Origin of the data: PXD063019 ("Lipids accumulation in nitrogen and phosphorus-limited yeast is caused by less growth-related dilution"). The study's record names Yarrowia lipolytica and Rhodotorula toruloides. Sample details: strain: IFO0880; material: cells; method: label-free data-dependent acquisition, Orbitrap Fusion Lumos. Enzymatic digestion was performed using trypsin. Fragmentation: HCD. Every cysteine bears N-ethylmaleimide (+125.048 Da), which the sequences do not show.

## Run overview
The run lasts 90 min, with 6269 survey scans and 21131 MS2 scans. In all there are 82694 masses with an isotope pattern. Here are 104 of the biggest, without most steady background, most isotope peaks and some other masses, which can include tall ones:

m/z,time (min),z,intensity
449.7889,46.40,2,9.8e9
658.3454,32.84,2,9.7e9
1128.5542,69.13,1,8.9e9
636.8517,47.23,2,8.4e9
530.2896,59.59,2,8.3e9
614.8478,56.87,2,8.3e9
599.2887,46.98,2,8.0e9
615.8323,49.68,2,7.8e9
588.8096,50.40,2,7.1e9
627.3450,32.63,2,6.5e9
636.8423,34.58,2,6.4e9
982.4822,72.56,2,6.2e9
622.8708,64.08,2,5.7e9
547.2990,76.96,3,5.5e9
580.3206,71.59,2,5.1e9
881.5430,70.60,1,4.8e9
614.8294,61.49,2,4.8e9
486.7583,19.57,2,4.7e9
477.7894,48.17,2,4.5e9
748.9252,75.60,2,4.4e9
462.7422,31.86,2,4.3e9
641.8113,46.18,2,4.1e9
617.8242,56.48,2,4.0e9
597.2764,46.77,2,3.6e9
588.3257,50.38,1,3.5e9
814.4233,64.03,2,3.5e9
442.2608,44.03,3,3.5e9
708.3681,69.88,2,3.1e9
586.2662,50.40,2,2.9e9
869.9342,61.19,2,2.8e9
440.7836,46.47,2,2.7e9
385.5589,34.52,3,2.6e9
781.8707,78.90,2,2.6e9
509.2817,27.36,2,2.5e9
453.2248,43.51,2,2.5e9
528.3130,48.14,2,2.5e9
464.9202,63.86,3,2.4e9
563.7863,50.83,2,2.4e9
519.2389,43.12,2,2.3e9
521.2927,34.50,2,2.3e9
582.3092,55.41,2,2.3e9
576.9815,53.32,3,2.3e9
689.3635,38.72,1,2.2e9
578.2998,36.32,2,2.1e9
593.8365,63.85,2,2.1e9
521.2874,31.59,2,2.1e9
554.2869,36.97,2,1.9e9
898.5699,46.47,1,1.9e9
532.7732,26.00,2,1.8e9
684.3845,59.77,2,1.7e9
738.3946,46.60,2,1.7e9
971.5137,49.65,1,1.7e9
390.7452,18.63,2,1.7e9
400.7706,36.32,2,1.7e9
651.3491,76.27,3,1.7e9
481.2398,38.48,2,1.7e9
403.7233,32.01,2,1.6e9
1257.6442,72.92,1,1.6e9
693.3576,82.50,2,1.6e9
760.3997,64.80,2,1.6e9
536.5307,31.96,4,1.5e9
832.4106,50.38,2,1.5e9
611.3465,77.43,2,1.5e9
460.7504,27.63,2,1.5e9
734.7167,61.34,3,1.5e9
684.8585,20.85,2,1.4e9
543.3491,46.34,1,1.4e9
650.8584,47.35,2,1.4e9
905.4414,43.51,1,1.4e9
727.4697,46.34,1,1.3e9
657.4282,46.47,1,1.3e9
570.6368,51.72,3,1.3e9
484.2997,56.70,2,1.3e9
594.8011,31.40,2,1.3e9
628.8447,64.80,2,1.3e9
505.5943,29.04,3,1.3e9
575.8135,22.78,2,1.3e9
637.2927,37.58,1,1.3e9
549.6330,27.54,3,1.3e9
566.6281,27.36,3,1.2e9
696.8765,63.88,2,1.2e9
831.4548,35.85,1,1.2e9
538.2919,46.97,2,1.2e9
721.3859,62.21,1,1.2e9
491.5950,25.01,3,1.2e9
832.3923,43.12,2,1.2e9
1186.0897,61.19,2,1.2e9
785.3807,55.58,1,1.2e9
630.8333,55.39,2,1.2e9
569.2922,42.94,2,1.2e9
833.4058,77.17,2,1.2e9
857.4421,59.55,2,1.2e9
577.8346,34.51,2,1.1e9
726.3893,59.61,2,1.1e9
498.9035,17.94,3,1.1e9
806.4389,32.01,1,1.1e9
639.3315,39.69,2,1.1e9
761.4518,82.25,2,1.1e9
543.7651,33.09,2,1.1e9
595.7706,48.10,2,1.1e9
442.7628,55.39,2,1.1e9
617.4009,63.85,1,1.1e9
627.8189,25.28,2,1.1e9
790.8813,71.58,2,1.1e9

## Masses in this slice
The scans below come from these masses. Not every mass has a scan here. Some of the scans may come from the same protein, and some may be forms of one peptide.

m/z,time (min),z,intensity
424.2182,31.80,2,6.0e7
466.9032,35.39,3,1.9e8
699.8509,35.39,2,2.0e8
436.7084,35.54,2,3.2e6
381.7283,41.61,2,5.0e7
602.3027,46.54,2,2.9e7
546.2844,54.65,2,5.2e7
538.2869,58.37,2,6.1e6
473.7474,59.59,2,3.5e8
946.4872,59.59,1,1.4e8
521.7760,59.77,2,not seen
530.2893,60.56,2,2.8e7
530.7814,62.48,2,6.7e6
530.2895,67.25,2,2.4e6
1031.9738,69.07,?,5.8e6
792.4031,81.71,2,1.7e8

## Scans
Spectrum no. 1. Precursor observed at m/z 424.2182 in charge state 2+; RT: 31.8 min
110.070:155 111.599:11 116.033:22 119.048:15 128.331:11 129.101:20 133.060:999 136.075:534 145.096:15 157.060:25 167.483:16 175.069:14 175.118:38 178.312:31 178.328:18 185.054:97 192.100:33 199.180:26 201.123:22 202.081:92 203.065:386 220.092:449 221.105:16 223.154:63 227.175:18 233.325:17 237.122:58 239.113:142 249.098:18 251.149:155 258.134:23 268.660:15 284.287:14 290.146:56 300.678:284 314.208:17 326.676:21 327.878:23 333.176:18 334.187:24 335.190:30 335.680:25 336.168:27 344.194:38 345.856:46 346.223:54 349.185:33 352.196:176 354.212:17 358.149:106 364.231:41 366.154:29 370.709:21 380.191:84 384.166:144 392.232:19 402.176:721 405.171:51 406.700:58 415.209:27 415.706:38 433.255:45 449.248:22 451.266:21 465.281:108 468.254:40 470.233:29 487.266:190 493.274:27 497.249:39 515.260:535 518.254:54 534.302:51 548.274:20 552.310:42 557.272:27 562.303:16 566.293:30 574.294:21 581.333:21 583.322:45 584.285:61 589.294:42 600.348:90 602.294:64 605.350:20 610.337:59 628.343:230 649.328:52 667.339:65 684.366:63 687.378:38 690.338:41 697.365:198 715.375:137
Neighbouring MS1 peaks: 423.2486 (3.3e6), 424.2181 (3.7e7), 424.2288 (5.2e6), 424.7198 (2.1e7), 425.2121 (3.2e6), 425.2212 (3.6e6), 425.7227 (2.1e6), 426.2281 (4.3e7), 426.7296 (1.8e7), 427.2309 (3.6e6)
Best hit: YTHLLSN
Certainty: confident
Competing matches: none found
Source protein: 40S ribosomal protein s18 (FGENESH: predicted gene_2.380, A0A061AEQ7)
Ion assignments: 110.070 (immonium H); 116.033 (y1-NH3+); 133.060 (y1+); 136.075 (immonium Y); 199.180 (int LL-CO); 201.123 (int LS); 202.081 (y2-H2O+); 203.065 (y2-NH3+); 220.092 (y2+); 221.105 (int TH-H2O); 223.154 (int HL-CO); 227.175 (int LL); 237.122 (a2+); 239.113 (int TH); 251.149 (int HL); 258.134 (b4++); 314.208 (int LLS); 333.176 (y3+); 334.187 (int THL-H2O); 349.185 (b6-H2O++); 352.196 (int THL); 364.231 (int HLL); 384.166 (b3-H2O+); 402.176 (b3+); 415.209 (parent-H2O++); 415.706 (parent-NH3++); 451.266 (int HLLS); 465.281 (int THLL); 487.266 (a4+); 497.249 (b4-H2O+); 515.260 (b4+); 566.293 (y5-NH3+); 583.322 (y5+); 600.348 (a5+); 610.337 (b5-H2O+); 628.343 (b5+); 667.339 (y6-NH3+); 684.366 (y6+); 687.378 (a6+); 697.365 (b6-H2O+); 715.375 (b6+)

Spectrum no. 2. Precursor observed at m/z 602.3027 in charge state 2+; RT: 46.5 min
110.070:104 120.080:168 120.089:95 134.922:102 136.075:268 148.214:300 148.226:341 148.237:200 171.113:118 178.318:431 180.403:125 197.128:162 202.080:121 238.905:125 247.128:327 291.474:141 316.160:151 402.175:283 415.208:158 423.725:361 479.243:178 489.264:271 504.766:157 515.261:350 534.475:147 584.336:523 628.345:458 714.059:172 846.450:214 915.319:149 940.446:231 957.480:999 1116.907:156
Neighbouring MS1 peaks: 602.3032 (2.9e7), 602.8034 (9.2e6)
Compared with scan 1, this peptide measures about 356.17 Da heavier. Shared peaks include that scan's b3+, b4+ and b5+.
Best hit: YTHLLSNQLD
Certainty: confident
Competing matches: none found
Source protein: 40S ribosomal protein s18 (FGENESH: predicted gene_2.380, A0A061AEQ7)
Ion assignments: 110.070 (immonium H); 136.075 (immonium Y); 202.080 (int SN); 247.128 (y2+); 402.175 (b3+); 415.208 (b7++); 479.243 (b8++); 515.261 (b4+); 628.345 (b5+); 940.446 (b8-NH3+); 957.480 (b8+)

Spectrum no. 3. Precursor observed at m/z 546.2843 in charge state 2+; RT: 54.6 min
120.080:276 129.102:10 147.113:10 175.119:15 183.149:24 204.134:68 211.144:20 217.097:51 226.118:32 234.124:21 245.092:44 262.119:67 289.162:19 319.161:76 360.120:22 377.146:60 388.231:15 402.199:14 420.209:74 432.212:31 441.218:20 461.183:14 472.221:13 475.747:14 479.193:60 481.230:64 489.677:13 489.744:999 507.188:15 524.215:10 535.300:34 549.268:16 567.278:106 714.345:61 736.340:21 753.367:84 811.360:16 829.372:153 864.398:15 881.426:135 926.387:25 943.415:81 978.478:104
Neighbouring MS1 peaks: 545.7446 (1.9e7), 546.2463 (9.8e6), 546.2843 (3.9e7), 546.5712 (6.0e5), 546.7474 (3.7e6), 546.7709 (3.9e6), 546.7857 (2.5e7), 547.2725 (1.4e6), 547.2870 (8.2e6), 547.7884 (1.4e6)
Best hit: IPQW(diox)FVNR
Certainty: fairly confident
Competing matches: none found
Source protein: 40S ribosomal protein s18 (FGENESH: predicted gene_2.380, A0A061AEQ7)
Ion assignments: 120.080 (immonium F); 175.119 (y1+); 183.149 (a2+); 211.144 (b2+); 226.118 (int PQ); 289.162 (y2+); 388.231 (y3+); 441.218 (y6++); 481.230 (y7-NH3++); 489.744 (y7++); 535.300 (y4+); 736.340 (y5-NH3+); 753.367 (y5+); 864.398 (y6-NH3+); 881.426 (y6+); 978.478 (y7+)

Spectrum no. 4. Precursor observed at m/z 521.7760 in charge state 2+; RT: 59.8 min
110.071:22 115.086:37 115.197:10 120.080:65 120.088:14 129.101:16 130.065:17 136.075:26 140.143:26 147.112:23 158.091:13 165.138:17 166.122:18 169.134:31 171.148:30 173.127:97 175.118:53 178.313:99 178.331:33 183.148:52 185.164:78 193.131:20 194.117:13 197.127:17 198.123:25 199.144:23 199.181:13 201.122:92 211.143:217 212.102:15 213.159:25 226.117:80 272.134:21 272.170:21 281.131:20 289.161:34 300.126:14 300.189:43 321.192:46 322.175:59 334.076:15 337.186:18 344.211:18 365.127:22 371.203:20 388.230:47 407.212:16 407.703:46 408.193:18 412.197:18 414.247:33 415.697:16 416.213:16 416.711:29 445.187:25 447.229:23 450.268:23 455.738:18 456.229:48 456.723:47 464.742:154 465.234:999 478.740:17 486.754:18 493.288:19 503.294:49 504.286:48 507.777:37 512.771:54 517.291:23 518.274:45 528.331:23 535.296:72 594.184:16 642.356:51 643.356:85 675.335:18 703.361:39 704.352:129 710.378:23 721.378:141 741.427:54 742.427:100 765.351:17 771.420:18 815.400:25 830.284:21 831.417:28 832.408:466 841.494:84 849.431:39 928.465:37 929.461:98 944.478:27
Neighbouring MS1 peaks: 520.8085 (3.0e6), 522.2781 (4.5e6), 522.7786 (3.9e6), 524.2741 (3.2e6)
Compared with scan 3, this peptide measures about 49.02 Da lighter. Recurring here: scan 3's b2+, y1+, y2+, y3+ and y4+. Shifted by that mass, divided by the ion's charge: scan 3's y6+ to 832.408, y6++ to 416.711, y7+ to 929.461, y7++ to 465.234.
Best hit: IPQ(-nh3)WFVNR
Certainty: leaning
Competing matches: none found
Source protein: 40S ribosomal protein s18 (FGENESH: predicted gene_2.380, A0A061AEQ7), if the peptide is right
Ion assignments: 120.080 (immonium F); 158.091 (y1-NH3+); 175.118 (y1+); 183.148 (a2+); 193.131 (b2-H2O+); 211.143 (b2+); 272.134 (y2-NH3+); 289.161 (y2+); 322.175 (b3+); 371.203 (y3-NH3+); 388.230 (y3+); 408.193 (y6-NH3++); 416.711 (y6++); 445.187 (int Q(-nh3)WF); 456.723 (y7-NH3++); 465.234 (y7++); 512.771 (parent-H2O++); 517.291 (y4-H2O+); 518.274 (y4-NH3+); 535.296 (y4+); 704.352 (y5-NH3+); 721.378 (y5+); 832.408 (y6+); 929.461 (y7+)

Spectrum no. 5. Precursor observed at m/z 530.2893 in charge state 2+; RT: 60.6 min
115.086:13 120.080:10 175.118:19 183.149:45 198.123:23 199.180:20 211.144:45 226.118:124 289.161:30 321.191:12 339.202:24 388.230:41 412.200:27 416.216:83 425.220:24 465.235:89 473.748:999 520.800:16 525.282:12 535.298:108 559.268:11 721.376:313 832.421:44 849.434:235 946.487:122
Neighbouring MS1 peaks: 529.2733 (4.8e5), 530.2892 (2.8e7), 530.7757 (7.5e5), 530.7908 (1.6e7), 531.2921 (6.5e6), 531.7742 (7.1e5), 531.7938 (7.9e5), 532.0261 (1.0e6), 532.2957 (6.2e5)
Compared with scan 3, the neutral mass is about 31.99 Da lighter. The peaks in common include scan 3's b2+, y1+, y2+, y3+ and y4+. Moved by the same mass, divided by the ion's charge: scan 3's y5+ to 721.376, y6+ to 849.434, y6++ to 425.220, y7+ to 946.487, y7++ to 473.748.
Best hit: IPQWFVNR
Certainty: confident
Competing matches: none found
Source protein: 40S ribosomal protein s18 (FGENESH: predicted gene_2.380, A0A061AEQ7)
Ion assignments: 120.080 (immonium F); 175.118 (y1+); 183.149 (a2+); 198.123 (int PQ-CO); 211.144 (b2+); 226.118 (int PQ); 289.161 (y2+); 321.191 (b3-H2O+); 339.202 (b3+); 388.230 (y3+); 412.200 (int PQW); 425.220 (y6++); 465.235 (y7-NH3++); 473.748 (y7++); 525.282 (b4+); 535.298 (y4+); 559.268 (int PQWF); 721.376 (y5+); 849.434 (y6+); 946.487 (y7+)

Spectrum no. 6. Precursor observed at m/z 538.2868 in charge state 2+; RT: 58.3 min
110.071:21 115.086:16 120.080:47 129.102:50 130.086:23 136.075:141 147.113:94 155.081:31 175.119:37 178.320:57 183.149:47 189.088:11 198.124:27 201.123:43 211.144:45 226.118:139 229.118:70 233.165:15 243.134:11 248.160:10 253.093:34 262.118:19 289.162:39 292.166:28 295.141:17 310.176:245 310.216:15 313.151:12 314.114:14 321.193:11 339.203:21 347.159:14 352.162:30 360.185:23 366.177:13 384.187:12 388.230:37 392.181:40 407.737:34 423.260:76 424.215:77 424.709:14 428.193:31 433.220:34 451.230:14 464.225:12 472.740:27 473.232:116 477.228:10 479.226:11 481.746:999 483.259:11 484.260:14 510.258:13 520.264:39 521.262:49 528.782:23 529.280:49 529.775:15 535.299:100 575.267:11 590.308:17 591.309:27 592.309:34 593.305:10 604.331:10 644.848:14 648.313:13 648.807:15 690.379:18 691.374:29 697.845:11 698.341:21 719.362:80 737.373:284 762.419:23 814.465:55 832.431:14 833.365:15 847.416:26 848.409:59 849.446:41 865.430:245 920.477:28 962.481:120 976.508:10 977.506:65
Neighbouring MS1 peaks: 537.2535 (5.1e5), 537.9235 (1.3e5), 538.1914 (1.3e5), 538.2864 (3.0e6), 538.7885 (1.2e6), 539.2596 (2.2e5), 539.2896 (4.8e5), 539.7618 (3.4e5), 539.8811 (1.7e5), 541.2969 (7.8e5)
Compared with scan 5, this peptide measures about 15.99 Da heavier. Recurring here: that scan's b2+, b3+, y1+, y2+, y3+ and y4+. Moved by the same mass, divided by the ion's charge: scan 5's y5+ to 737.373, y6+ to 865.430, y6++ to 433.220, y7+ to 962.481, y7++ to 481.746.
Best hit: IPQW(ox)FVNR
Certainty: fairly confident
Competing matches: none found
Source protein: 40S ribosomal protein s18 (FGENESH: predicted gene_2.380, A0A061AEQ7)
Ion assignments: 120.080 (immonium F); 175.119 (y1+); 183.149 (a2+); 198.124 (int PQ-CO); 211.144 (b2+); 226.118 (int PQ); 289.162 (y2+); 321.193 (b3-H2O+); 339.203 (b3+); 388.230 (y3+); 424.709 (y6-NH3++); 428.193 (int PQW(ox)); 433.220 (y6++); 473.232 (y7-NH3++); 481.746 (y7++); 529.280 (parent-H2O++); 529.775 (parent-NH3++); 535.299 (y4+); 737.373 (y5+); 848.409 (y6-NH3+); 865.430 (y6+); 962.481 (y7+)

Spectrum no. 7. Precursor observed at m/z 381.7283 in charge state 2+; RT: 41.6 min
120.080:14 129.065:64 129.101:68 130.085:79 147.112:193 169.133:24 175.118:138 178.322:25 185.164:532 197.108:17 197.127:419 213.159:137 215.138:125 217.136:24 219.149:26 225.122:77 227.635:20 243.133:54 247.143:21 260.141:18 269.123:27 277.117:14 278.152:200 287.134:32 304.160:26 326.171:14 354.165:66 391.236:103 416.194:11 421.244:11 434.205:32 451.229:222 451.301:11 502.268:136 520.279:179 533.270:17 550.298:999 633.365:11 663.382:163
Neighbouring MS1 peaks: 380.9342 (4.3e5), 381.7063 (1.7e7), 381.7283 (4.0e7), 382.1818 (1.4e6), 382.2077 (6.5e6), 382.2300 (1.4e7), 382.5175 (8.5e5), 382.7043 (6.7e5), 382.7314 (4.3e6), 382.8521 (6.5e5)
Best hit: unassigned

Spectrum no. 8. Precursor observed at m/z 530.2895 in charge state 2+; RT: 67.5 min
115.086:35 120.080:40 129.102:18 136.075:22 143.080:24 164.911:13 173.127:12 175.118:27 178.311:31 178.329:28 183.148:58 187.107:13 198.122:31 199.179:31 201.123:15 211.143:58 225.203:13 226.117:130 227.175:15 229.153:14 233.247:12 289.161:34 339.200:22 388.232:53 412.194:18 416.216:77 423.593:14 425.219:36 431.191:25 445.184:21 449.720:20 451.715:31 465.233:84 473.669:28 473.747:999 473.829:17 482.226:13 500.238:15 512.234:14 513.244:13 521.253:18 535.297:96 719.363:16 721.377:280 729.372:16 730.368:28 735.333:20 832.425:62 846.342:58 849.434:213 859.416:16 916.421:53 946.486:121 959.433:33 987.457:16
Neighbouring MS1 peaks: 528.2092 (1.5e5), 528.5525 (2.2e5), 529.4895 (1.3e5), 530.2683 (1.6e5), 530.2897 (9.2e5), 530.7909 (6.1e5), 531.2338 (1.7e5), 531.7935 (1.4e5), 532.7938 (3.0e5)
Same precursor as scan 5, but 7 min later. Recurring here: that scan's y2+, y3+, y4+, y5+, y6+, y6++, y7+ and y7++.
Best hit: IPQWFVNR
Certainty: confident
Competing matches: none found
Source protein: 40S ribosomal protein s18 (FGENESH: predicted gene_2.380, A0A061AEQ7)
Ion assignments: 120.080 (immonium F); 175.118 (y1+); 183.148 (a2+); 198.122 (int PQ-CO); 211.143 (b2+); 226.117 (int PQ); 289.161 (y2+); 339.200 (b3+); 388.232 (y3+); 412.194 (int PQW); 425.219 (y6++); 465.233 (y7-NH3++); 473.747 (y7++); 535.297 (y4+); 721.377 (y5+); 849.434 (y6+); 946.486 (y7+)

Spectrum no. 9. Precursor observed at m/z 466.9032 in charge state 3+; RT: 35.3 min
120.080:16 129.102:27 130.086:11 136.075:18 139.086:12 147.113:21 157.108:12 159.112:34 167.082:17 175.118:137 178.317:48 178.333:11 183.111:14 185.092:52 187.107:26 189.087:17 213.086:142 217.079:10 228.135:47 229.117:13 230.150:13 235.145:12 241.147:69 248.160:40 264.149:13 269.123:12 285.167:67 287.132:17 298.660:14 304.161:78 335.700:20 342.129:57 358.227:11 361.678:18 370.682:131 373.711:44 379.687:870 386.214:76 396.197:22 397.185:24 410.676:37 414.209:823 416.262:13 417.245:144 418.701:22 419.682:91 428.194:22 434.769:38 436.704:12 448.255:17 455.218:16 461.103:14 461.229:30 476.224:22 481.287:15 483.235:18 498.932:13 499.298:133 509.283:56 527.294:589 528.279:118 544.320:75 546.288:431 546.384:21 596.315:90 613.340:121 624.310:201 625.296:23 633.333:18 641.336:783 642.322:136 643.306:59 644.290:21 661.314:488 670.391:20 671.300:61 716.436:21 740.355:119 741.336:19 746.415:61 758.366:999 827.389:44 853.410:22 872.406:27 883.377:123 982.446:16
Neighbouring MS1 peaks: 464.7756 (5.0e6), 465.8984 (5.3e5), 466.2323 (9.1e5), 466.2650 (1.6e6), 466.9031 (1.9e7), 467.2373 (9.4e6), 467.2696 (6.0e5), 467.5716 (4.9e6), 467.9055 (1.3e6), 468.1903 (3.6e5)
Best hit: RAGELNPDELER
Certainty: confident
Competing matches: none found
Source protein: 40S ribosomal protein s18 (FGENESH: predicted gene_2.380, A0A061AEQ7)
Ion assignments: 157.108 (y1-H2O+); 175.118 (y1+); 185.092 (int PD-CO); 213.086 (int PD); 228.135 (int LN); 264.149 (b5++); 285.167 (b3+); 287.132 (y2-NH3+); 304.161 (y2+); 342.129 (int PDE); 370.682 (y6-H2O++); 379.687 (y6++); 386.214 (a4+); 396.197 (b4-H2O+); 397.185 (b4-NH3+); 414.209 (b4+); 417.245 (y3+); 418.701 (b8-NH3++); 428.194 (y7-NH3++); 436.704 (y7++); 461.229 (parent-NH3+++); 499.298 (a5+); 509.283 (b5-H2O+); 527.294 (b5+); 528.279 (y4-H2O+); 546.288 (y4+); 613.340 (a6+); 624.310 (b6-NH3+); 641.336 (b6+); 643.306 (y5-H2O+); 644.290 (y5-NH3+); 661.314 (y5+); 740.355 (y6-H2O+); 741.336 (y6-NH3+); 758.366 (y6+); 853.410 (b8+); 872.406 (y7+)

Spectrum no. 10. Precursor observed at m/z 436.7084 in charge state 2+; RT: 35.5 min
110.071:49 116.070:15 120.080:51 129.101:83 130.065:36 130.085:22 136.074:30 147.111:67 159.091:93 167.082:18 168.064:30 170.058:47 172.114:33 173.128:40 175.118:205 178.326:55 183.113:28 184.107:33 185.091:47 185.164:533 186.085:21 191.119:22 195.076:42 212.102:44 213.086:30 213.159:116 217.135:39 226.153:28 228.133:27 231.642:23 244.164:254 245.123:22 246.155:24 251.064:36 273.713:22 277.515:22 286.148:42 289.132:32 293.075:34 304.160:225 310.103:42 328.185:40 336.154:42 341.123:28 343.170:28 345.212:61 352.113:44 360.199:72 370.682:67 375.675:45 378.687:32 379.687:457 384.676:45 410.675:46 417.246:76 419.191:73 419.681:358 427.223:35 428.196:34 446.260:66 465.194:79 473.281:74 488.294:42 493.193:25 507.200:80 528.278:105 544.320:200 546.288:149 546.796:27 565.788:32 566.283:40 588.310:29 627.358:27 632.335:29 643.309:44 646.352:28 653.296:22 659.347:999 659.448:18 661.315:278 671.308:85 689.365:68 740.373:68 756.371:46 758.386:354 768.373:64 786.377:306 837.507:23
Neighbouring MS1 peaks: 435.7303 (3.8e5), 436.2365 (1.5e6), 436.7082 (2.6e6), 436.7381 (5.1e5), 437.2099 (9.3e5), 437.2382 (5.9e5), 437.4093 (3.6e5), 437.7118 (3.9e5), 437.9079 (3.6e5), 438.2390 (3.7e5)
Against scan 9, the neutral mass is about 526.29 Da lighter. The peaks in common include that scan's y1+, y2+, y3+, y4+, y5+ and y6++.
Best hit: NPDELER
Certainty: confident
Competing matches: none found
Source protein: 40S ribosomal protein s18 (FGENESH: predicted gene_2.380, A0A061AEQ7)
Ion assignments: 175.118 (y1+); 184.107 (a2+); 195.076 (b2-NH3+); 212.102 (b2+); 286.148 (y2-H2O+); 304.160 (y2+); 310.103 (b3-NH3+); 370.682 (y6-H2O++); 379.687 (y6++); 417.246 (y3+); 428.196 (parent-NH3++); 528.278 (y4-H2O+); 546.288 (y4+); 643.309 (y5-H2O+); 661.315 (y5+)

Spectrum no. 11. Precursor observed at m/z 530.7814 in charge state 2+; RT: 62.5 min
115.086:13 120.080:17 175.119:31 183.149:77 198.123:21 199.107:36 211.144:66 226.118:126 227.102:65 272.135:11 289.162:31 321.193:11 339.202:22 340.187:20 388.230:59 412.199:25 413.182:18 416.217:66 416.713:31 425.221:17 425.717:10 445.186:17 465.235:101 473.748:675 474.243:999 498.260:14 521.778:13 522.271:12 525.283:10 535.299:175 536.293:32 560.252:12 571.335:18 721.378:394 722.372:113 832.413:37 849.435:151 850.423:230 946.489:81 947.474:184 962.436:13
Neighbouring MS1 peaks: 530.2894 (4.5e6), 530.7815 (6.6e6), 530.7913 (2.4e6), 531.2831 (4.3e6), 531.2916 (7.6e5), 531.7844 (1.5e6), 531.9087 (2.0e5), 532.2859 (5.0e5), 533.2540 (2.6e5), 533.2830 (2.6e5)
Compared with scan 8, the neutral mass is about 0.98 Da heavier. Shared peaks include that scan's b2+, y1+, y2+, y3+, y4+ and y5+. Moved by the same mass, divided by the ion's charge: that scan's b3+ to 340.187, y6+ to 850.423, y6++ to 425.717, y7+ to 947.474, y7++ to 474.243.
Best hit: IPQ(deam)WFVNR
Certainty: fairly confident
Competing matches: IPQWFVNR as its M+1 isotope (doubtful)
The extra dalton could be deamidation or an isotope peak.
Source protein: 40S ribosomal protein s18 (FGENESH: predicted gene_2.380, A0A061AEQ7)
Ion assignments (best match): 120.080 (immonium F); 175.119 (y1+); 183.149 (a2+); 199.107 (int PQ(deam)-CO); 211.144 (b2+); 227.102 (int PQ(deam)); 272.135 (y2-NH3+); 289.162 (y2+); 340.187 (b3+); 388.230 (y3+); 413.182 (int PQ(deam)W); 425.717 (y6++); 474.243 (y7++); 521.778 (parent-H2O++); 522.271 (parent-NH3++); 535.299 (y4+); 560.252 (int PQ(deam)WF); 721.378 (y5+); 850.423 (y6+); 947.474 (y7+)

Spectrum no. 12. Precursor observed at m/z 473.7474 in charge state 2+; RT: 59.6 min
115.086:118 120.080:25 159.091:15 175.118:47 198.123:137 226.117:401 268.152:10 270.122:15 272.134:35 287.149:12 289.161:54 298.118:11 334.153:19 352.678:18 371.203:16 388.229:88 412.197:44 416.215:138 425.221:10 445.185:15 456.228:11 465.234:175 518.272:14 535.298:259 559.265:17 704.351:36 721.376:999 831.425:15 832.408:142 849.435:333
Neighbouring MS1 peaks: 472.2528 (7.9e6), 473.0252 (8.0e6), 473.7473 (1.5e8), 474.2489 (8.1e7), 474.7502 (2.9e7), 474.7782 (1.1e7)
Compared with scan 5, the neutral mass is about 113.08 Da lighter. Recurring here: scan 5's y1+, y2+, y3+, y4+, y5+, y6+ and y6++. Moved by the same mass: that scan's b3+ to 226.117 (b2+ here), b4+ to 412.197 (b3+ here).
Best hit: PQWFVNR
Certainty: confident
Competing matches: none found
Source protein: 40S ribosomal protein s18 (FGENESH: predicted gene_2.380, A0A061AEQ7)
Ion assignments: 120.080 (immonium F); 159.091 (immonium W); 175.118 (y1+); 198.123 (a2+); 226.117 (b2+); 268.152 (y4++); 272.134 (y2-NH3+); 289.161 (y2+); 334.153 (int WF); 352.678 (y5-NH3++); 371.203 (y3-NH3+); 388.229 (y3+); 412.197 (b3+); 425.221 (y6++); 465.234 (parent-NH3++); 518.272 (y4-NH3+); 535.298 (y4+); 559.265 (b4+); 704.351 (y5-NH3+); 721.376 (y5+); 832.408 (y6-NH3+); 849.435 (y6+)

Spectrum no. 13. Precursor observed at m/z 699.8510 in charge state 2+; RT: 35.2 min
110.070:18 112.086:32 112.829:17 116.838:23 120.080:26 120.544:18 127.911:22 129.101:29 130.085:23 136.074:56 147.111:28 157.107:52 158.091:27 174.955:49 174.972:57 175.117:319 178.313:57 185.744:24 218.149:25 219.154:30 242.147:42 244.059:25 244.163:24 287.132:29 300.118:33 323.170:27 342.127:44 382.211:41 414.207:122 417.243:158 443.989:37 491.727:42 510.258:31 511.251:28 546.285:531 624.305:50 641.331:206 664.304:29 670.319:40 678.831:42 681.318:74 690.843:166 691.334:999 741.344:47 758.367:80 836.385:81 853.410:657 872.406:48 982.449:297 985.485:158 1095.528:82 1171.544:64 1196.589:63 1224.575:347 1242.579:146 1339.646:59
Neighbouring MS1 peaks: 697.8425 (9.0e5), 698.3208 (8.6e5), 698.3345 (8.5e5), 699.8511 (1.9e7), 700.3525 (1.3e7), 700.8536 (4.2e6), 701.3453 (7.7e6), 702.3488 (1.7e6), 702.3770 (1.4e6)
The same neutral mass as scan 9, in a different charge state and at about the same time. Recurring here: that scan's b4+, b6+, b8+, y1+, y3+, y4+, y6+ and y7+.
Best hit: RAGELNPDELER
Certainty: confident
Competing matches: none found
Source protein: 40S ribosomal protein s18 (FGENESH: predicted gene_2.380, A0A061AEQ7)
Ion assignments: 112.086 (immonium R-NH3); 157.107 (y1-H2O+); 158.091 (y1-NH3+); 175.117 (y1+); 287.132 (y2-NH3+); 342.127 (int PDE); 414.207 (b4+); 417.243 (y3+); 491.727 (b9++); 510.258 (b5-NH3+); 546.285 (y4+); 624.305 (b6-NH3+); 641.331 (b6+); 690.843 (parent-H2O++); 691.334 (parent-NH3++); 741.344 (y6-NH3+); 758.367 (y6+); 836.385 (b8-NH3+); 853.410 (b8+); 872.406 (y7+); 982.449 (b9+); 985.485 (y8+); 1095.528 (b10+); 1171.544 (y10+); 1224.575 (b11+); 1242.579 (y11+)

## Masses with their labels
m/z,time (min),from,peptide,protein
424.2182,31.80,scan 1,YTHLLSN,40S ribosomal protein s18 (A0A061AEQ7)
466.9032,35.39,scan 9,RAGELNPDELER,40S ribosomal protein s18 (A0A061AEQ7)
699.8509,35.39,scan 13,RAGELNPDELER,40S ribosomal protein s18 (A0A061AEQ7)
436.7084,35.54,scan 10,NPDELER,40S ribosomal protein s18 (A0A061AEQ7)
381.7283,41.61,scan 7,unlabelled,-
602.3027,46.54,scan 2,YTHLLSNQLD,40S ribosomal protein s18 (A0A061AEQ7)
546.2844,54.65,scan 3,IPQW(diox)FVNR,40S ribosomal protein s18 (A0A061AEQ7)
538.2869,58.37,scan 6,IPQW(ox)FVNR,40S ribosomal protein s18 (A0A061AEQ7)
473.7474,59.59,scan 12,PQWFVNR,40S ribosomal protein s18 (A0A061AEQ7)
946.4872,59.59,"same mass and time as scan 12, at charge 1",PQWFVNR,40S ribosomal protein s18 (A0A061AEQ7)
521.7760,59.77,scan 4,IPQ(-nh3)WFVNR (uncertain),"40S ribosomal protein s18 (A0A061AEQ7), if the peptide is right"
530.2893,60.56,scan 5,IPQWFVNR,40S ribosomal protein s18 (A0A061AEQ7)
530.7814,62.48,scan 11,IPQ(deam)WFVNR,40S ribosomal protein s18 (A0A061AEQ7)
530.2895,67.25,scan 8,IPQWFVNR,40S ribosomal protein s18 (A0A061AEQ7)
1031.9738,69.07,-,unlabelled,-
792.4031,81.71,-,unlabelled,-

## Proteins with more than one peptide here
- Scans 1, 2, 3, 5, 6, 8, 9, 10, 11, 12 and 13: 6 peptides of 40S ribosomal protein s18 (FGENESH: predicted gene_2.380, A0A061AEQ7). These scans cover residues 58-69, 82-89 and 98-107 of its 155 residues. Scan 4 may belong here too.